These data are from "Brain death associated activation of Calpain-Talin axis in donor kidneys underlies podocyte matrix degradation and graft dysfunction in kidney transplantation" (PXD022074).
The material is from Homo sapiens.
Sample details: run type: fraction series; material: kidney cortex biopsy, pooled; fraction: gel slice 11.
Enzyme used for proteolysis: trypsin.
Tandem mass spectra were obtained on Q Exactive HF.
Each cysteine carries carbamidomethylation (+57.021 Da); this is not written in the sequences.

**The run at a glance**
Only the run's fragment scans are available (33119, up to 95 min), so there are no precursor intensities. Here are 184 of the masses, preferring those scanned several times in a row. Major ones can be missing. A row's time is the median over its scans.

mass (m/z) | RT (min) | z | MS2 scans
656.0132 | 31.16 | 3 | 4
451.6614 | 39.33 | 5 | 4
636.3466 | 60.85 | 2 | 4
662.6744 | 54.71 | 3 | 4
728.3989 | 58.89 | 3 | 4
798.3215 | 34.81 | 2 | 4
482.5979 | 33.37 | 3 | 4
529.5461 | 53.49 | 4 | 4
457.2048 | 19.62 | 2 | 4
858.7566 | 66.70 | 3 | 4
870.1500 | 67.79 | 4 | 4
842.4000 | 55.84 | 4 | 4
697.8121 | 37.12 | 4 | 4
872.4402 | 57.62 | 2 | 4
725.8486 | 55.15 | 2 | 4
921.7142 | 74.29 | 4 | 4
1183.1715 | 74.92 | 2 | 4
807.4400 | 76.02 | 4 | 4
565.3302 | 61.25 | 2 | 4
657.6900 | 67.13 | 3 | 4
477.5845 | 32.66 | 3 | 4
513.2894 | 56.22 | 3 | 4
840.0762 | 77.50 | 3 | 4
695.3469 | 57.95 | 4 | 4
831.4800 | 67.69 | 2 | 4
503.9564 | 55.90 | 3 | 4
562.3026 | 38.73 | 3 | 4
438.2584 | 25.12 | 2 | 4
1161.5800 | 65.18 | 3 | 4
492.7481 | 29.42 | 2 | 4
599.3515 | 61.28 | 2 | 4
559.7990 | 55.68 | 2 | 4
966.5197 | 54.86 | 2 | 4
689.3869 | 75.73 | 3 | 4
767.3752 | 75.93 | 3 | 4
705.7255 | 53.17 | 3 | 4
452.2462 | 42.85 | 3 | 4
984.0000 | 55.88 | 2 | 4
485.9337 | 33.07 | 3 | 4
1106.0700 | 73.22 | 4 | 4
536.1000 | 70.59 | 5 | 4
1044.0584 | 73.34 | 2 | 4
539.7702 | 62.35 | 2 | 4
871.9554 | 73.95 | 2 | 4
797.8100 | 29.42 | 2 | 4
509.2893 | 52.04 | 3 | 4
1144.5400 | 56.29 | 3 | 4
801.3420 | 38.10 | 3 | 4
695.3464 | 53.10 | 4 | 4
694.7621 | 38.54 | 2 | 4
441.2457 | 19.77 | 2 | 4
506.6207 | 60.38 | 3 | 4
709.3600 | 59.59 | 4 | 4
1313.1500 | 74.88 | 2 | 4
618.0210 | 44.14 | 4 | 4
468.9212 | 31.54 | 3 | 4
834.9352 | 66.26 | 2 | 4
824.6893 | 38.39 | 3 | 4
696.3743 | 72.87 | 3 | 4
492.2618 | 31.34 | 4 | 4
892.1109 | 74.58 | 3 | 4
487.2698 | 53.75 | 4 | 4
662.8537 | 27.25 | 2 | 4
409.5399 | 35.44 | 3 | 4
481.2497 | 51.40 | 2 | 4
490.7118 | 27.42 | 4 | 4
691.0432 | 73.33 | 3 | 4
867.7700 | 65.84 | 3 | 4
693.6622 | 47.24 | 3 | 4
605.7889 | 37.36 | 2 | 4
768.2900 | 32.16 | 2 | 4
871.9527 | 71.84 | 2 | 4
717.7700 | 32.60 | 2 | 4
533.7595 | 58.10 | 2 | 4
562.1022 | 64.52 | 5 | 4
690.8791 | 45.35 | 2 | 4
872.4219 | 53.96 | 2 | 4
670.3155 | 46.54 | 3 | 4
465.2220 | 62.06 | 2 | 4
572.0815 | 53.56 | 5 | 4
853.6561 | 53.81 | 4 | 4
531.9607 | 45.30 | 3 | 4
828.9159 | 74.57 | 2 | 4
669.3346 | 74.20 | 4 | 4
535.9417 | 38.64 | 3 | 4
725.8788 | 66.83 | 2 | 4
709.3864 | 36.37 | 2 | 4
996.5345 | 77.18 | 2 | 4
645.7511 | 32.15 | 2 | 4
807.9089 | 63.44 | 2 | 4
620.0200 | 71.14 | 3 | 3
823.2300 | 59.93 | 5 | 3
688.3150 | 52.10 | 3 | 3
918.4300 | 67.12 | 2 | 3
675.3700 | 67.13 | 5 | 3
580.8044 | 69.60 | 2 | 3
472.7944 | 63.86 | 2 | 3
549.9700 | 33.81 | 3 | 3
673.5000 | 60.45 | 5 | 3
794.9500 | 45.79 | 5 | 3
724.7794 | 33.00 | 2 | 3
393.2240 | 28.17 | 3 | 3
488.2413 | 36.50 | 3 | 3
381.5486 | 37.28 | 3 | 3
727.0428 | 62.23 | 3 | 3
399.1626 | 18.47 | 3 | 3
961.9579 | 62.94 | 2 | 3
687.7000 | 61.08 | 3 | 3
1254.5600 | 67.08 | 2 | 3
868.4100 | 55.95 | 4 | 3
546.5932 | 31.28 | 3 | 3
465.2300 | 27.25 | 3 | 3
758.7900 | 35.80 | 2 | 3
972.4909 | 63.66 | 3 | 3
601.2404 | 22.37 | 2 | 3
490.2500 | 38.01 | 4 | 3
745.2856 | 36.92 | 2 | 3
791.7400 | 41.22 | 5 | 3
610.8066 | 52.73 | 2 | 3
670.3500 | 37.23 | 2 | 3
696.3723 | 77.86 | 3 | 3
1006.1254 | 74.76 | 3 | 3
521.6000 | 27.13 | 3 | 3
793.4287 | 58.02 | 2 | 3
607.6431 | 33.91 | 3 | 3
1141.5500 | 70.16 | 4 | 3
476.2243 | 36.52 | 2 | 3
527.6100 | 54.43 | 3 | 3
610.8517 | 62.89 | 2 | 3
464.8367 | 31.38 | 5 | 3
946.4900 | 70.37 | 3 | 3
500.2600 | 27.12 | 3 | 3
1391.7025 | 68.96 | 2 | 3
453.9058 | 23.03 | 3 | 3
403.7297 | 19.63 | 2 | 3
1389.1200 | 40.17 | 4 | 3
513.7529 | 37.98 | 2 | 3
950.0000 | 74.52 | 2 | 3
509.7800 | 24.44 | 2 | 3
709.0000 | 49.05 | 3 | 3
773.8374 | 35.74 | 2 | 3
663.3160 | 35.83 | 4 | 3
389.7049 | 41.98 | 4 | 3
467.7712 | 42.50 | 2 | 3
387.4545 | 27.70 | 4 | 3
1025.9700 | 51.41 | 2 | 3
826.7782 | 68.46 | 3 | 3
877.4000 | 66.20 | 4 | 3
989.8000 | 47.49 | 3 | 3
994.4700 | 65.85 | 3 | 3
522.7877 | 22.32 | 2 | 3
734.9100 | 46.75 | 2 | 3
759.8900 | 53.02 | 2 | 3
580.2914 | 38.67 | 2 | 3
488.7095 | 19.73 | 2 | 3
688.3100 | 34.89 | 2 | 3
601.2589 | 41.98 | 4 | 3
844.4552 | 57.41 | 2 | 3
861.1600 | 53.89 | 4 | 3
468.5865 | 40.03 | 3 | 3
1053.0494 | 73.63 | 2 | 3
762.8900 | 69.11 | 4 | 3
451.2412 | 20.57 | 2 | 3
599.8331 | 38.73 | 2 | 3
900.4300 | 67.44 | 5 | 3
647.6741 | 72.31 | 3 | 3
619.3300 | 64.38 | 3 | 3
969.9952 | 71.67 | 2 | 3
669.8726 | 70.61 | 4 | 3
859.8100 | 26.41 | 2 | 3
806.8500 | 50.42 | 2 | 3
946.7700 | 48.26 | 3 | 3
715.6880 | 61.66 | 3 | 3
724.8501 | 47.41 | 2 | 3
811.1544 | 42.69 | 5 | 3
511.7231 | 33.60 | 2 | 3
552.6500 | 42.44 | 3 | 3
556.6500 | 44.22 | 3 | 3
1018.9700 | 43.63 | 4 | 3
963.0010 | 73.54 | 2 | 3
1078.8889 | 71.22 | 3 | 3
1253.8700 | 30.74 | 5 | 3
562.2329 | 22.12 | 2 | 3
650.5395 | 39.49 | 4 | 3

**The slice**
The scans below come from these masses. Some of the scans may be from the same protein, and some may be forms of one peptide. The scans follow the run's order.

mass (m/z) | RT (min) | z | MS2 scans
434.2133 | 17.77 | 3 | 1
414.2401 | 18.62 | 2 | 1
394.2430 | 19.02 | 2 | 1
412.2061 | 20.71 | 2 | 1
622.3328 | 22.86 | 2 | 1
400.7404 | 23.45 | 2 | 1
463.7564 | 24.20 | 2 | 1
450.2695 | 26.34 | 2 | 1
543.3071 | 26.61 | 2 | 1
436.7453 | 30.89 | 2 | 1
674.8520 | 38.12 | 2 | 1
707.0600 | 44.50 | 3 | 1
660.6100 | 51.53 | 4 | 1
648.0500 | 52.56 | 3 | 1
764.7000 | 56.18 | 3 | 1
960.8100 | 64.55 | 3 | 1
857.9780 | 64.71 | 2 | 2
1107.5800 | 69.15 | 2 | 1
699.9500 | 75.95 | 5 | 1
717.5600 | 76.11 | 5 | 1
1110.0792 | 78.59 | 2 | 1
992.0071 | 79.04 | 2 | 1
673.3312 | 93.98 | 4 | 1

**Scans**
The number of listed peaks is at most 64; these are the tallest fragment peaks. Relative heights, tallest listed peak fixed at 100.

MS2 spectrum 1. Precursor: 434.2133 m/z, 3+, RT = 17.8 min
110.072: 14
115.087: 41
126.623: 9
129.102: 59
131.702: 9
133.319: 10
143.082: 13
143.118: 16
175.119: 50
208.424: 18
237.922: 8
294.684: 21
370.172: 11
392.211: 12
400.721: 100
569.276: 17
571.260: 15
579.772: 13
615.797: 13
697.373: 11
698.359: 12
Interpretation: AANEDPDEKRR 90%
Interpreted peaks:
110.072: 14 [?]
115.087: 41 [a2]
126.623: 9 [?]
129.102: 59 [?]
131.702: 9 [?]
133.319: 10 [?]
143.082: 13 [b2]
143.118: 16 [?]
175.119: 50 [y1]
208.424: 18 [?]
237.922: 8 [?]
294.684: 21 [y4 2+]
370.172: 11 [?]
392.211: 12 [y6-NH3 2+]
400.721: 100 [y6 2+]
569.276: 17 [?]
571.260: 15 [y9-NH3 2+]
579.772: 13 [y9 2+]
615.797: 13 [?]
697.373: 11 [?]
698.359: 12 [?]

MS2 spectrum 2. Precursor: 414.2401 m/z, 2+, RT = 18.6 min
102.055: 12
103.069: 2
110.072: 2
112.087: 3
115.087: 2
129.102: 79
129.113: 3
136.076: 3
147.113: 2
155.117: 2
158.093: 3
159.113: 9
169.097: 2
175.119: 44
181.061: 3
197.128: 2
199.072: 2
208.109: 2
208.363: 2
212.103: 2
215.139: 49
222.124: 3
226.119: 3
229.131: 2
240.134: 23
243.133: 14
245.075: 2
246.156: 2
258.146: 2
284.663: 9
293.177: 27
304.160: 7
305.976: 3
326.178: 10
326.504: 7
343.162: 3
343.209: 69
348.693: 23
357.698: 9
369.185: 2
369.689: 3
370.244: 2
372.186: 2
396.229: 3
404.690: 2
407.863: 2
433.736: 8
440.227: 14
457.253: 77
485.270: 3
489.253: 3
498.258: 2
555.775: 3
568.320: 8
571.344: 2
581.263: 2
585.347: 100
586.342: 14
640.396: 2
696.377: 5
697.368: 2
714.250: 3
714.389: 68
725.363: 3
Interpretation: IEKNPAR 99%
Interpreted peaks:
102.055: 12 [immonium E]
103.069: 2 [?]
110.072: 2 [?]
112.087: 3 [immonium R-NH3]
115.087: 2 [?]
129.102: 79 [?]
129.113: 3 [immonium R]
136.076: 3 [?]
147.113: 2 [?]
155.117: 2 [?]
158.093: 3 [y1-NH3]
159.113: 9 [?]
169.097: 2 [int(PA)]
175.119: 44 [y1]
181.061: 3 [?]
197.128: 2 [?]
199.072: 2 [?]
208.109: 2 [?]
208.363: 2 [?]
212.103: 2 [int(NP)]
215.139: 49 [a2]
222.124: 3 [?]
226.119: 3 [?]
229.131: 2 [y4 2+]
240.134: 23 [int(EK-H2O)]
243.133: 14 [b2]
245.075: 2 [?]
246.156: 2 [y2]
258.146: 2 [int(EK)]
284.663: 9 [y5-NH3 2+]
293.177: 27 [y5 2+]
304.160: 7 [?]
305.976: 3 [?]
326.178: 10 [?]
326.504: 7 [?]
343.162: 3 [?]
343.209: 69 [y3]
348.693: 23 [y6-H2O 2+]
357.698: 9 [y6 2+]
369.185: 2 [?]
369.689: 3 [?]
370.244: 2 [?]
372.186: 2 [int(EKN)]
396.229: 3 [?]
404.690: 2 [?]
407.863: 2 [?]
433.736: 8 [?]
440.227: 14 [y4-NH3]
457.253: 77 [y4]
485.270: 3 [b4]
489.253: 3 [?]
498.258: 2 [?]
555.775: 3 [?]
568.320: 8 [y5-NH3]
571.344: 2 [?]
581.263: 2 [?]
585.347: 100 [y5]
586.342: 14 [?]
640.396: 2 [?]
696.377: 5 [y6-H2O]
697.368: 2 [y6-NH3]
714.250: 3 [?]
714.389: 68 [y6]
725.363: 3 [?]

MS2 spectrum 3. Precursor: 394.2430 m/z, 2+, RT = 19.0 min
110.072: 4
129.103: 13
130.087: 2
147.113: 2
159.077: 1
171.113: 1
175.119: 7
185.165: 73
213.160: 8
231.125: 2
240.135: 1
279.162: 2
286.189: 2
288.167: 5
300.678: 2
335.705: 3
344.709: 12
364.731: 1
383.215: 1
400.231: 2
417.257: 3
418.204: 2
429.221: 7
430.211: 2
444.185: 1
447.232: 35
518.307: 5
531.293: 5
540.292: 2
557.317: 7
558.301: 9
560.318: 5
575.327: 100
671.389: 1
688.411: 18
Interpretation: VIGTNRK 99%
Interpreted peaks:
110.072: 4 [?]
129.103: 13 [y1-H2O]
130.087: 2 [y1-NH3]
147.113: 2 [y1]
159.077: 1 [int(GT)]
171.113: 1 [int(IG)]
175.119: 7 [?]
185.165: 73 [a2]
213.160: 8 [b2]
231.125: 2 [?]
240.135: 1 [?]
279.162: 2 [y5-H2O 2+]
286.189: 2 [y2-NH3]
288.167: 5 [y5 2+]
300.678: 2 [?]
335.705: 3 [y6-H2O 2+]
344.709: 12 [y6 2+]
364.731: 1 [?]
383.215: 1 [?]
400.231: 2 [y3-NH3]
417.257: 3 [y3]
418.204: 2 [?]
429.221: 7 [int(GTNR)]
430.211: 2 [?]
444.185: 1 [?]
447.232: 35 [?]
518.307: 5 [y4]
531.293: 5 [?]
540.292: 2 [?]
557.317: 7 [y5-H2O]
558.301: 9 [y5-NH3]
560.318: 5 [?]
575.327: 100 [y5]
671.389: 1 [y6-NH3]
688.411: 18 [y6]

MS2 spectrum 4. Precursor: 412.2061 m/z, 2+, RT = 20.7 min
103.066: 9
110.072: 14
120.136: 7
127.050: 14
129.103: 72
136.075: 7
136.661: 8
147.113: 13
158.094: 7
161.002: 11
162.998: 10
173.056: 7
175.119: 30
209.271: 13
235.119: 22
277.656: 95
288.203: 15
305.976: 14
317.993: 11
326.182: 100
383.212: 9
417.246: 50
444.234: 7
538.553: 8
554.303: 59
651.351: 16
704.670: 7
Interpretation: GDPHELR 99%
Interpreted peaks:
103.066: 9 [?]
110.072: 14 [immonium H]
120.136: 7 [?]
127.050: 14 [?]
129.103: 72 [?]
136.075: 7 [?]
136.661: 8 [?]
147.113: 13 [?]
158.094: 7 [y1-NH3]
161.002: 11 [?]
162.998: 10 [?]
173.056: 7 [b2]
175.119: 30 [y1]
209.271: 13 [?]
235.119: 22 [int(PH)]
277.656: 95 [y4 2+]
288.203: 15 [y2]
305.976: 14 [?]
317.993: 11 [?]
326.182: 100 [y5 2+]
383.212: 9 [?]
417.246: 50 [y3]
444.234: 7 [?]
538.553: 8 [?]
554.303: 59 [y4]
651.351: 16 [y5]
704.670: 7 [?]

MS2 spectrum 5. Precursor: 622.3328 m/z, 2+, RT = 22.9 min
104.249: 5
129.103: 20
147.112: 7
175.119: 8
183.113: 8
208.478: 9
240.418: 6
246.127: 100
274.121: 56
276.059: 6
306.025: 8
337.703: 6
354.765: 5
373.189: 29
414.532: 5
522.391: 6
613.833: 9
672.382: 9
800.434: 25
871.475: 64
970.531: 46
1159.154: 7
Interpretation: CLVAQGRPSQK 99%
Interpreted peaks:
104.249: 5 [?]
129.103: 20 [y1-H2O]
147.112: 7 [y1]
175.119: 8 [?]
183.113: 8 [?]
208.478: 9 [?]
240.418: 6 [?]
246.127: 100 [a2]
274.121: 56 [b2]
276.059: 6 [?]
306.025: 8 [?]
337.703: 6 [?]
354.765: 5 [?]
373.189: 29 [b3]
414.532: 5 [?]
522.391: 6 [?]
613.833: 9 [?]
672.382: 9 [y6]
800.434: 25 [y7]
871.475: 64 [y8]
970.531: 46 [y9]
1159.154: 7 [?]

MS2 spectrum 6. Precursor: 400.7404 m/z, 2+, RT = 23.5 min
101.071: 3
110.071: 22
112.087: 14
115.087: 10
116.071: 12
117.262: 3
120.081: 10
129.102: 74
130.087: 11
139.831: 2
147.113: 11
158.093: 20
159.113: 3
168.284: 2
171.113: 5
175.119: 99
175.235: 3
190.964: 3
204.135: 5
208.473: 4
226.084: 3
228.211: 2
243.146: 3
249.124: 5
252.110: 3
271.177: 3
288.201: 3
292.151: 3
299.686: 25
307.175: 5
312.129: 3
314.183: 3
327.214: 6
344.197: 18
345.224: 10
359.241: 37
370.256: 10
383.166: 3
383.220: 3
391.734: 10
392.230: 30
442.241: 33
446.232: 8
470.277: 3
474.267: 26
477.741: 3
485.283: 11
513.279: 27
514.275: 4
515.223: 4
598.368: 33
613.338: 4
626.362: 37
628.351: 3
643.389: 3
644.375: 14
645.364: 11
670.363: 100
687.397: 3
Interpretation: IGRDALR 95%
Interpreted peaks:
101.071: 3 [?]
110.071: 22 [?]
112.087: 14 [immonium R-NH3]
115.087: 10 [?]
116.071: 12 [?]
117.262: 3 [?]
120.081: 10 [?]
129.102: 74 [?]
130.087: 11 [?]
139.831: 2 [?]
147.113: 11 [?]
158.093: 20 [y1-NH3]
159.113: 3 [?]
168.284: 2 [?]
171.113: 5 [b2]
175.119: 99 [y1]
175.235: 3 [?]
190.964: 3 [?]
204.135: 5 [?]
208.473: 4 [?]
226.084: 3 [?]
228.211: 2 [?]
243.146: 3 [?]
249.124: 5 [?]
252.110: 3 [?]
271.177: 3 [y2-NH3]
288.201: 3 [y2]
292.151: 3 [?]
299.686: 25 [?]
307.175: 5 [y5-NH3 2+]
312.129: 3 [?]
314.183: 3 [?]
327.214: 6 [b3]
344.197: 18 [y6 2+]
345.224: 10 [?]
359.241: 37 [y3]
370.256: 10 [?]
383.166: 3 [?]
383.220: 3 [?]
391.734: 10 [precursor-H2O 2+]
392.230: 30 [precursor-NH3 2+]
442.241: 33 [b4]
446.232: 8 [?]
470.277: 3 [?]
474.267: 26 [y4]
477.741: 3 [?]
485.283: 11 [a5]
513.279: 27 [b5]
514.275: 4 [?]
515.223: 4 [?]
598.368: 33 [a6]
613.338: 4 [y5-NH3]
626.362: 37 [b6]
628.351: 3 [?]
643.389: 3 [?]
644.375: 14 [?]
645.364: 11 [?]
670.363: 100 [y6-NH3]
687.397: 3 [y6]

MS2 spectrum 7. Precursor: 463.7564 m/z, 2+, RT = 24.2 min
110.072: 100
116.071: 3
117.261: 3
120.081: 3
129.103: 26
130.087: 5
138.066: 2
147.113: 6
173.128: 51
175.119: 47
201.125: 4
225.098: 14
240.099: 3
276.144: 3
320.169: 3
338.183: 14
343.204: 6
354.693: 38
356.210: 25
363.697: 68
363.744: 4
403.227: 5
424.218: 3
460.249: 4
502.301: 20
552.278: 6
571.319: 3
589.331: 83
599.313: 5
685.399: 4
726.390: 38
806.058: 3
Interpretation: TVHSVIDR 99%
Interpreted peaks:
110.072: 100 [immonium H]
116.071: 3 [?]
117.261: 3 [?]
120.081: 3 [?]
129.103: 26 [?]
130.087: 5 [?]
138.066: 2 [?]
147.113: 6 [?]
173.128: 51 [a2]
175.119: 47 [y1]
201.125: 4 [b2]
225.098: 14 [int(HS)]
240.099: 3 [?]
276.144: 3 [?]
320.169: 3 [b3-H2O]
338.183: 14 [b3]
343.204: 6 [?]
354.693: 38 [y6-H2O 2+]
356.210: 25 [?]
363.697: 68 [y6 2+]
363.744: 4 [?]
403.227: 5 [y3]
424.218: 3 [?]
460.249: 4 [?]
502.301: 20 [y4]
552.278: 6 [?]
571.319: 3 [y5-H2O]
589.331: 83 [y5]
599.313: 5 [?]
685.399: 4 [?]
726.390: 38 [y6]
806.058: 3 [?]

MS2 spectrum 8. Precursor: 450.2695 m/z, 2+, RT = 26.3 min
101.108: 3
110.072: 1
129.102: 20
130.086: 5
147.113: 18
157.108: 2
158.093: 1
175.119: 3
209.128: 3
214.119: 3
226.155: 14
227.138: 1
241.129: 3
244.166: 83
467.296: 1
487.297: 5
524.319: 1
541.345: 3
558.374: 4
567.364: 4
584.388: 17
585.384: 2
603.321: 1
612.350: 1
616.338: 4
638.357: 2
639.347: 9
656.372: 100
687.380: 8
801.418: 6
Interpretation: RTLLGDPK 90%
Interpreted peaks:
101.108: 3 [immonium K]
110.072: 1 [?]
129.102: 20 [y1-H2O]
130.086: 5 [y1-NH3]
147.113: 18 [y1]
157.108: 2 [?]
158.093: 1 [?]
175.119: 3 [?]
209.128: 3 [?]
214.119: 3 [?]
226.155: 14 [y2-H2O]
227.138: 1 [y2-NH3]
241.129: 3 [b2-NH3]
244.166: 83 [y2]
467.296: 1 [b4-NH3]
487.297: 5 [?]
524.319: 1 [b5-NH3]
541.345: 3 [b5]
558.374: 4 [?]
567.364: 4 [?]
584.388: 17 [?]
585.384: 2 [?]
603.321: 1 [?]
612.350: 1 [?]
616.338: 4 [?]
638.357: 2 [b6-H2O]
639.347: 9 [b6-NH3]
656.372: 100 [b6]
687.380: 8 [?]
801.418: 6 [?]
Likely also present: VNAELQAR (2+), giving 175.119: y1; 214.119: b2; 487.297: y4; 616.338: y5; 687.380: y6; 801.418: y7

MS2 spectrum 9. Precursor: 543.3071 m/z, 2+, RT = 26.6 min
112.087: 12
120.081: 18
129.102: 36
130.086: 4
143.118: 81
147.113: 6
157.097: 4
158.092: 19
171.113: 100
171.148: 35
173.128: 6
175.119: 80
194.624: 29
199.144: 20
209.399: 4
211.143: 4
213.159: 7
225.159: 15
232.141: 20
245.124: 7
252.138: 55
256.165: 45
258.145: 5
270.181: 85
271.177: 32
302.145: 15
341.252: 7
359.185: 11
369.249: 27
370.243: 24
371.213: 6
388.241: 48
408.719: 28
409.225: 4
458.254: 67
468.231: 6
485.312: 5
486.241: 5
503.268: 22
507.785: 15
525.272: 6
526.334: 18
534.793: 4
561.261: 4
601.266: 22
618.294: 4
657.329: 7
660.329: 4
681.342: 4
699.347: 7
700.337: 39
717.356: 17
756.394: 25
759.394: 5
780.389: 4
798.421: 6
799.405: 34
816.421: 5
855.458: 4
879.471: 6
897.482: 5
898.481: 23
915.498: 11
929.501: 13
Interpretation: AVVVVDDRGR 99%
Interpreted peaks:
112.087: 12 [immonium R-NH3]
120.081: 18 [?]
129.102: 36 [?]
130.086: 4 [?]
143.118: 81 [a2]
147.113: 6 [?]
157.097: 4 [?]
158.092: 19 [y1-NH3]
171.113: 100 [b2]
171.148: 35 [int(VV-CO)]
173.128: 6 [?]
175.119: 80 [y1]
194.624: 29 [?]
199.144: 20 [int(VV)]
209.399: 4 [?]
211.143: 4 [?]
213.159: 7 [?]
225.159: 15 [?]
232.141: 20 [y2]
245.124: 7 [?]
252.138: 55 [?]
256.165: 45 [?]
258.145: 5 [?]
270.181: 85 [b3]
271.177: 32 [?]
302.145: 15 [?]
341.252: 7 [a4]
359.185: 11 [y6 2+]
369.249: 27 [b4]
370.243: 24 [?]
371.213: 6 [y3-NH3]
388.241: 48 [y3]
408.719: 28 [y7 2+]
409.225: 4 [?]
458.254: 67 [y8 2+]
468.231: 6 [?]
485.312: 5 [?]
486.241: 5 [y4-NH3]
503.268: 22 [y4]
507.785: 15 [y9 2+]
525.272: 6 [?]
526.334: 18 [?]
534.793: 4 [precursor-NH3 2+]
561.261: 4 [?]
601.266: 22 [y5-NH3]
618.294: 4 [y5]
657.329: 7 [?]
660.329: 4 [?]
681.342: 4 [?]
699.347: 7 [y6-H2O]
700.337: 39 [y6-NH3]
717.356: 17 [y6]
756.394: 25 [?]
759.394: 5 [?]
780.389: 4 [?]
798.421: 6 [y7-H2O]
799.405: 34 [y7-NH3]
816.421: 5 [?]
855.458: 4 [?]
879.471: 6 [?]
897.482: 5 [y8-H2O]
898.481: 23 [y8-NH3]
915.498: 11 [y8]
929.501: 13 [?]

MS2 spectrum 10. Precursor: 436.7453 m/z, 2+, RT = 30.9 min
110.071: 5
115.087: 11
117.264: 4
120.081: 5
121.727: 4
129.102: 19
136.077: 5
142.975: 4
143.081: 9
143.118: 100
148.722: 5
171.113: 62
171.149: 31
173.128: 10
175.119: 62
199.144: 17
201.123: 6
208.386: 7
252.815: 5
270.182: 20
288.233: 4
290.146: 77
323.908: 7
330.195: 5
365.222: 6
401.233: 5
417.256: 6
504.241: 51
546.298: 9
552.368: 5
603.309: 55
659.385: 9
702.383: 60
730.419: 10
Compared with scan 9, this peptide measures about 213.12 Da lighter. Shared peaks include that scan's b2, b3 and y1. Shifted by that mass: scan 9's y4 to 290.146 (y2 here), y6 to 504.241 (y4 here), y8 to 702.383 (y6 here).
Interpretation: AVVVVDDR 99%
Interpreted peaks:
110.071: 5 [?]
115.087: 11 [?]
117.264: 4 [?]
120.081: 5 [?]
121.727: 4 [?]
129.102: 19 [?]
136.077: 5 [?]
142.975: 4 [?]
143.081: 9 [?]
143.118: 100 [a2]
148.722: 5 [?]
171.113: 62 [b2]
171.149: 31 [int(VV-CO)]
173.128: 10 [?]
175.119: 62 [y1]
199.144: 17 [int(VV)]
201.123: 6 [?]
208.386: 7 [?]
252.815: 5 [?]
270.182: 20 [b3]
288.233: 4 [?]
290.146: 77 [y2]
323.908: 7 [?]
330.195: 5 [?]
365.222: 6 [?]
401.233: 5 [?]
417.256: 6 [?]
504.241: 51 [y4]
546.298: 9 [?]
552.368: 5 [?]
603.309: 55 [y5]
659.385: 9 [?]
702.383: 60 [y6]
730.419: 10 [?]

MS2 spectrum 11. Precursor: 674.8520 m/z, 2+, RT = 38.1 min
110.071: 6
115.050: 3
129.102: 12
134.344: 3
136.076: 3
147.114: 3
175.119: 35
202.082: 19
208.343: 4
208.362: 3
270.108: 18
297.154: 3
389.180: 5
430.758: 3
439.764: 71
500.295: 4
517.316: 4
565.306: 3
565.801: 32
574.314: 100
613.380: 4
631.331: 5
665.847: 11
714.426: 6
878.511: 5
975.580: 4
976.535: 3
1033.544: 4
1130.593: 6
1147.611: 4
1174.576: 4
Interpretation: SNPGDFTLSVRR 90%
Interpreted peaks:
110.071: 6 [?]
115.050: 3 [?]
129.102: 12 [?]
134.344: 3 [?]
136.076: 3 [?]
147.114: 3 [?]
175.119: 35 [y1]
202.082: 19 [b2]
208.343: 4 [?]
208.362: 3 [?]
270.108: 18 [int(PGD)]
297.154: 3 [?]
389.180: 5 [?]
430.758: 3 [y7-H2O 2+]
439.764: 71 [y7 2+]
500.295: 4 [y4-NH3]
517.316: 4 [y4]
565.306: 3 [y10-H2O 2+]
565.801: 32 [y10-NH3 2+]
574.314: 100 [y10 2+]
613.380: 4 [y5-NH3]
631.331: 5 [y11 2+]
665.847: 11 [precursor-H2O 2+]
714.426: 6 [y6-NH3]
878.511: 5 [y7]
975.580: 4 [?]
976.535: 3 [y8-NH3]
1033.544: 4 [y9-NH3]
1130.593: 6 [y10-NH3]
1147.611: 4 [y10]
1174.576: 4 [b11]

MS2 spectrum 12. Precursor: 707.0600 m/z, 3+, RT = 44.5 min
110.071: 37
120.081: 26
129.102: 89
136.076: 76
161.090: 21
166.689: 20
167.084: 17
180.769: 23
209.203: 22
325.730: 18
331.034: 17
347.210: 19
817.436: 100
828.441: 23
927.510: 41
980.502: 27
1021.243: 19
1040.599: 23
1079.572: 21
Interpretation: KVTEGVVDVIVYPSAADKTK 90%
Interpreted peaks:
110.071: 37 [?]
120.081: 26 [?]
129.102: 89 [y1-H2O]
136.076: 76 [immonium Y]
161.090: 21 [?]
166.689: 20 [?]
167.084: 17 [?]
180.769: 23 [?]
209.203: 22 [?]
325.730: 18 [?]
331.034: 17 [?]
347.210: 19 [?]
817.436: 100 [y8]
828.441: 23 [b8]
927.510: 41 [b9]
980.502: 27 [y9]
1021.243: 19 [?]
1040.599: 23 [b10]
1079.572: 21 [y10]

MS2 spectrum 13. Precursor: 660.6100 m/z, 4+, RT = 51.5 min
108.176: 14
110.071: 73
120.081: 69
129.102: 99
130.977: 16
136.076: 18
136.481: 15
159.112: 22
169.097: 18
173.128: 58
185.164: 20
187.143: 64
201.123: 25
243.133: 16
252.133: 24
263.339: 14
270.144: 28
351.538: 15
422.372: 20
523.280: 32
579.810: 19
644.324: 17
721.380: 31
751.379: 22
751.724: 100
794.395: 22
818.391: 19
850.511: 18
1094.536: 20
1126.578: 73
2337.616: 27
Interpretation: no reliable match

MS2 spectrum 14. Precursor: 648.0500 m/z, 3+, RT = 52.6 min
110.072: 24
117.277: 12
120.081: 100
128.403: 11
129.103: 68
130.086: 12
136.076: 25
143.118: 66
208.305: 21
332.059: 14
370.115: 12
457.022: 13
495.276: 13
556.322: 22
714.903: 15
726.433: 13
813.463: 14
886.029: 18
Interpretation: GLFTAINLGLKKEPNVAR picked at isotope +1 60%
Interpreted peaks:
110.072: 24 [?]
117.277: 12 [?]
120.081: 100 [immonium F]
128.403: 11 [?]
129.103: 68 [?]
130.086: 12 [?]
136.076: 25 [?]
143.118: 66 [a2]
208.305: 21 [?]
332.059: 14 [?]
370.115: 12 [?]
457.022: 13 [?]
495.276: 13 [?]
556.322: 22 [y5]
714.903: 15 [?]
726.433: 13 [y13 2+]
813.463: 14 [y7]
886.029: 18 [y16 2+]

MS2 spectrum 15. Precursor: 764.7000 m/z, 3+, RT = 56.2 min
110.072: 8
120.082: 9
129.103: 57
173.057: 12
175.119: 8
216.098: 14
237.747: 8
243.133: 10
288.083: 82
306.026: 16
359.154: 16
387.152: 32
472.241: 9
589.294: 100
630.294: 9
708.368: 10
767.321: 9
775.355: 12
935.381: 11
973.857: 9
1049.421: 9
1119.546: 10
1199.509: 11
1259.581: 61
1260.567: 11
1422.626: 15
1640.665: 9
Interpretation: N(deam)GDVIELKYPLNCADPTSER 95%
Interpreted peaks:
110.072: 8 [?]
120.082: 9 [?]
129.103: 57 [?]
173.057: 12 [b2]
175.119: 8 [y1]
216.098: 14 [?]
237.747: 8 [?]
243.133: 10 [int(IE)]
288.083: 82 [b3]
306.026: 16 [?]
359.154: 16 [a4]
387.152: 32 [b4]
472.241: 9 [?]
589.294: 100 [y5]
630.294: 9 [y11 2+]
708.368: 10 [?]
767.321: 9 [?]
775.355: 12 [y7]
935.381: 11 [y8]
973.857: 9 [?]
1049.421: 9 [y9]
1119.546: 10 [?]
1199.509: 11 [?]
1259.581: 61 [y11]
1260.567: 11 [?]
1422.626: 15 [y12]
1640.665: 9 [?]

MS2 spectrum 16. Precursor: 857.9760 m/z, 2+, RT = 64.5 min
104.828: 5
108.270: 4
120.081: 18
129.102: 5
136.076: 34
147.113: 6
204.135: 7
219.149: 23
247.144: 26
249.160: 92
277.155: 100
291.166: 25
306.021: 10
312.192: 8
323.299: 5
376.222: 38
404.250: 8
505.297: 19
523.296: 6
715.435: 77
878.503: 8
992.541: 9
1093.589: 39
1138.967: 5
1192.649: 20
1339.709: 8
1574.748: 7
Interpretation: YIVFVTNYPLTISGK 99%
Interpreted peaks:
104.828: 5 [?]
108.270: 4 [?]
120.081: 18 [immonium F]
129.102: 5 [y1-H2O]
136.076: 34 [immonium Y]
147.113: 6 [y1]
204.135: 7 [y2]
219.149: 23 [int(VF-CO)]
247.144: 26 [int(VF)]
249.160: 92 [a2]
277.155: 100 [b2]
291.166: 25 [y3]
306.021: 10 [?]
312.192: 8 [int(PLT)]
323.299: 5 [?]
376.222: 38 [b3]
404.250: 8 [y4]
505.297: 19 [y5]
523.296: 6 [b4]
715.435: 77 [y7]
878.503: 8 [y8]
992.541: 9 [y9]
1093.589: 39 [y10]
1138.967: 5 [?]
1192.649: 20 [y11]
1339.709: 8 [y12]
1574.748: 7 [?]

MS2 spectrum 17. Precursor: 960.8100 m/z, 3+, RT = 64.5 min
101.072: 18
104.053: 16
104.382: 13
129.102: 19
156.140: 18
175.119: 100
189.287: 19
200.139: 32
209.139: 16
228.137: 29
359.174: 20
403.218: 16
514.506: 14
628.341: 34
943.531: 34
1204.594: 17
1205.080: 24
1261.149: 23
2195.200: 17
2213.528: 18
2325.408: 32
Interpretation: NLMLSTSEEMIEKEFNNIKPGAVER picked at isotope +1 35%; else NLMLSTSEEMIEKEFNN(deam)IKPGAVER 10%; else NLMLSTSEEMIEKEFN(deam)NIKPGAVER 10%
The 1 Da shift has two readings: isotope or deamidation.
Interpreted peaks, assuming the first:
101.072: 18 [?]
104.053: 16 [immonium M]
104.382: 13 [?]
129.102: 19 [?]
156.140: 18 [?]
175.119: 100 [y1]
189.287: 19 [?]
200.139: 32 [a2]
209.139: 16 [?]
228.137: 29 [b2]
359.174: 20 [b3]
403.218: 16 [?]
514.506: 14 [?]
628.341: 34 [y6]
943.531: 34 [?]
1204.594: 17 [y21 2+]
1205.080: 24 [?]
1261.149: 23 [?]
2195.200: 17 [?]
2213.528: 18 [?]
2325.408: 32 [?]

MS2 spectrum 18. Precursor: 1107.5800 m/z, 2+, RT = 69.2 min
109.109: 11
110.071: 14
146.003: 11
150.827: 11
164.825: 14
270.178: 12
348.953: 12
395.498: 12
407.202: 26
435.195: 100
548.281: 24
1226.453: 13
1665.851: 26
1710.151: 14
Interpretation: YRDLLFGSGSWPRPYLTGK picked at isotope +1 55%
Interpreted peaks:
109.109: 11 [?]
110.071: 14 [?]
146.003: 11 [?]
150.827: 11 [?]
164.825: 14 [?]
270.178: 12 [?]
348.953: 12 [?]
395.498: 12 [?]
407.202: 26 [a3]
435.195: 100 [b3]
548.281: 24 [b4]
1226.453: 13 [?]
1665.851: 26 [y15]
1710.151: 14 [?]

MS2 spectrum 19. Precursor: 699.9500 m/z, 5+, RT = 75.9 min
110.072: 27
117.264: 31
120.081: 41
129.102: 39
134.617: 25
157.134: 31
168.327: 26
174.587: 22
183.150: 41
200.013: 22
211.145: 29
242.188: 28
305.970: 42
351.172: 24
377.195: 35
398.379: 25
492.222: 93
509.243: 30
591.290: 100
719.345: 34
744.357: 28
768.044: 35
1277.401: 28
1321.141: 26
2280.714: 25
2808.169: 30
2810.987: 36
Interpretation: LCDLHAIHGILTNSGDFLHDAFLSGAQVDMAR picked at isotope +1 55%
Interpreted peaks:
110.072: 27 [immonium H]
117.264: 31 [?]
120.081: 41 [immonium F]
129.102: 39 [?]
134.617: 25 [?]
157.134: 31 [?]
168.327: 26 [?]
174.587: 22 [?]
183.150: 41 [?]
200.013: 22 [?]
211.145: 29 [?]
242.188: 28 [?]
305.970: 42 [?]
351.172: 24 [y6-H2O 2+]
377.195: 35 [y3]
398.379: 25 [?]
492.222: 93 [y4]
509.243: 30 [b9 2+]
591.290: 100 [y5]
719.345: 34 [y6]
744.357: 28 [?]
768.044: 35 [?]
1277.401: 28 [?]
1321.141: 26 [?]
2280.714: 25 [?]
2808.169: 30 [?]
2810.987: 36 [?]

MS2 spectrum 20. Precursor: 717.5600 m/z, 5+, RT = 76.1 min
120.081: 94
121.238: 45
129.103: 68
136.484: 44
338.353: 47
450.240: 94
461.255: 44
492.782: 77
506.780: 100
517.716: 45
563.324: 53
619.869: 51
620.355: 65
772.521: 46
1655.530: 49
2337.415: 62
Interpretation: TPAHLLHEIILVDDDSDFDDLKGELDEYVQK picked at isotope +1 60%
Interpreted peaks:
120.081: 94 [immonium F]
121.238: 45 [?]
129.103: 68 [y1-H2O]
136.484: 44 [?]
338.353: 47 [?]
450.240: 94 [b8 2+]
461.255: 44 [?]
492.782: 77 [?]
506.780: 100 [b9 2+]
517.716: 45 [?]
563.324: 53 [b10 2+]
619.869: 51 [b11 2+]
620.355: 65 [?]
772.521: 46 [?]
1655.530: 49 [?]
2337.415: 62 [?]

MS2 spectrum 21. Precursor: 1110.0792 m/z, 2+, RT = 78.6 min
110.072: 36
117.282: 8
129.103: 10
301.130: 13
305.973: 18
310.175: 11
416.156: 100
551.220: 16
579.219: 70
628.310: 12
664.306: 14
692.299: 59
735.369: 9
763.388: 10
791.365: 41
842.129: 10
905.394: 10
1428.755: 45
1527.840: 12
Interpretation: YDHYLVPFTLFELASLYK 90%
Interpreted peaks:
110.072: 36 [immonium H]
117.282: 8 [?]
129.103: 10 [y1-H2O]
301.130: 13 [int(HY)]
305.973: 18 [?]
310.175: 11 [y2]
416.156: 100 [b3]
551.220: 16 [a4]
579.219: 70 [b4]
628.310: 12 [?]
664.306: 14 [a5]
692.299: 59 [b5]
735.369: 9 [int(PFTLFE)]
763.388: 10 [?]
791.365: 41 [b6]
842.129: 10 [?]
905.394: 10 [?]
1428.755: 45 [y12]
1527.840: 12 [y13]

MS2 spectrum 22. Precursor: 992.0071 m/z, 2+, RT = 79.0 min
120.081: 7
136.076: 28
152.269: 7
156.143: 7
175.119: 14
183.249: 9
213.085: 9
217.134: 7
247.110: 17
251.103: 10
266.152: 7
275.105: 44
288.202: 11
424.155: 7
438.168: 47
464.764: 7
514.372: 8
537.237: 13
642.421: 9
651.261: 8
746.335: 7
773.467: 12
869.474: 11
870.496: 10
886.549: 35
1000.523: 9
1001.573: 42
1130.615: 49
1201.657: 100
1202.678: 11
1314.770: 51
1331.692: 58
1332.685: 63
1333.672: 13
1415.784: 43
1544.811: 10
Interpretation: YSSTETLAEDLMQLLIR 99%
Interpreted peaks:
120.081: 7 [?]
136.076: 28 [immonium Y]
152.269: 7 [?]
156.143: 7 [?]
175.119: 14 [y1]
183.249: 9 [?]
213.085: 9 [?]
217.134: 7 [?]
247.110: 17 [?]
251.103: 10 [b2]
266.152: 7 [?]
275.105: 44 [?]
288.202: 11 [y2]
424.155: 7 [?]
438.168: 47 [?]
464.764: 7 [?]
514.372: 8 [y4]
537.237: 13 [?]
642.421: 9 [y5]
651.261: 8 [b6-H2O]
746.335: 7 [?]
773.467: 12 [y6]
869.474: 11 [?]
870.496: 10 [?]
886.549: 35 [y7]
1000.523: 9 [?]
1001.573: 42 [y8]
1130.615: 49 [y9]
1201.657: 100 [y10]
1202.678: 11 [?]
1314.770: 51 [?]
1331.692: 58 [?]
1332.685: 63 [?]
1333.672: 13 [?]
1415.784: 43 [y12]
1544.811: 10 [y13]

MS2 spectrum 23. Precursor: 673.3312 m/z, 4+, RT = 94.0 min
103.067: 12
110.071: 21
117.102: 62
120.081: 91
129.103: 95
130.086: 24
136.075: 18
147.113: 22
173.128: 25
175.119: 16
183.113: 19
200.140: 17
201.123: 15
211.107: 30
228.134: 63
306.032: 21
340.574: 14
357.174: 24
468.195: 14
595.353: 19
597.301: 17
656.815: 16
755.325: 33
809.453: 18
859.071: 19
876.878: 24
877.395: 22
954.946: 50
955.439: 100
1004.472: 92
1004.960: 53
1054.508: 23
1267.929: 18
Interpretation: VQEVQVVGVKDDRMGEEICACIR 90%
Interpreted peaks:
103.067: 12 [?]
110.071: 21 [?]
117.102: 62 [?]
120.081: 91 [?]
129.103: 95 [?]
130.086: 24 [?]
136.075: 18 [?]
147.113: 22 [?]
173.128: 25 [?]
175.119: 16 [y1]
183.113: 19 [?]
200.140: 17 [a2]
201.123: 15 [?]
211.107: 30 [b2-NH3]
228.134: 63 [b2]
306.032: 21 [?]
340.574: 14 [?]
357.174: 24 [b3]
468.195: 14 [?]
595.353: 19 [?]
597.301: 17 [?]
656.815: 16 [?]
755.325: 33 [y12 2+]
809.453: 18 [?]
859.071: 19 [?]
876.878: 24 [y14 2+]
877.395: 22 [?]
954.946: 50 [y16 2+]
955.439: 100 [y16 2+ isotope]
1004.472: 92 [y17 2+]
1004.960: 53 [?]
1054.508: 23 [?]
1267.929: 18 [?]

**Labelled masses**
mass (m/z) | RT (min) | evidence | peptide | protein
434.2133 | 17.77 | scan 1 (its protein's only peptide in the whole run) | AANEDPDEKRR | ATF2 (rests on one peptide)
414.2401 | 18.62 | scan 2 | IEKNPAR | PSPC1
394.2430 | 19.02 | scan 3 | VIGTNRK | TGFBI
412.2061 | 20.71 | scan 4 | GDPHELR | SLC25A12
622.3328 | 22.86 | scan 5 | CLVAQGRPSQK | GALNT11
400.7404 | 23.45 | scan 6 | IGRDALR | GGT1 (or a close relative)
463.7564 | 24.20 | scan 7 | TVHSVIDR | GALNT11
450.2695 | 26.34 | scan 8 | RTLLGDPK | GGT1 (or a close relative)
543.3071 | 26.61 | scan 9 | AVVVVDDRGR | PSPC1
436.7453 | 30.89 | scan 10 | AVVVVDDR | PSPC1
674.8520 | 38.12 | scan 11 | SNPGDFTLSVRR | PTPN11
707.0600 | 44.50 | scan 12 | KVTEGVVDVIVYPSAADKTK | A1CF
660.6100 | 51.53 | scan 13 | unlabelled | -
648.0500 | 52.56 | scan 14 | GLFTAINLGLKKEPNVAR picked at isotope +1 (uncertain) | SMPD1, if the peptide is right
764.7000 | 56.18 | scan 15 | N(deam)GDVIELKYPLNCADPTSER | PTPN11
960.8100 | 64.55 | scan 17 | NLMLSTSEEMIEKEFNNIKPGAVER picked at isotope +1 (only a guess) | A1CF, if the peptide is right
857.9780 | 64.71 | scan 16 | YIVFVTNYPLTISGK | ACSF2
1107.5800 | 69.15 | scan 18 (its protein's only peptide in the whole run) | YRDLLFGSGSWPRPYLTGK picked at isotope +1 (uncertain) | HEXA, if the peptide is right (rests on one peptide)
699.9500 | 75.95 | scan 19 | LCDLHAIHGILTNSGDFLHDAFLSGAQVDMAR picked at isotope +1 (uncertain) | ACOX2, if the peptide is right
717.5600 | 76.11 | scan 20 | TPAHLLHEIILVDDDSDFDDLKGELDEYVQK picked at isotope +1 (uncertain) | GALNT11, if the peptide is right
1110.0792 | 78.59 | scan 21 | YDHYLVPFTLFELASLYK | TTC39B
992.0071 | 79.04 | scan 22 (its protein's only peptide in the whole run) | YSSTETLAEDLMQLLIR | MIGA1 (rests on one peptide)
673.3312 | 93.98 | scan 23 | VQEVQVVGVKDDRMGEEICACIR | ACSF2

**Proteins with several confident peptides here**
- Scans 2, 9 and 10: 3 peptides of Paraspeckle component 1 (PSPC1, Q8WXF1). These scans cover residues 12-18 and 185-194 of its 523 residues.
- Scans 5 and 7: 2 peptides of Polypeptide N-acetylgalactosaminyltransferase 11 (GALNT11, Q8NCW6). These scans cover residues 170-177 and 493-503 of its 608 residues. Scan 20 may belong here too.
- Scans 6 and 8: 2 peptides of Glutathione hydrolase 1 proenzyme (GGT1, P19440). These scans cover residues 53-59 and 327-334 of its 569 residues. Each could also come from a close relative.
- Scans 11 and 15: 2 peptides of Tyrosine-protein phosphatase non-receptor type 11 (PTPN11, Q06124). These scans cover residues 36-47 and 92-111 of its 593 residues.
- Scans 16 and 23: 2 peptides of Medium-chain acyl-CoA ligase ACSF2, mitochondrial (ACSF2, Q96CM8). These scans cover residues 535-557 and 585-599 of its 615 residues.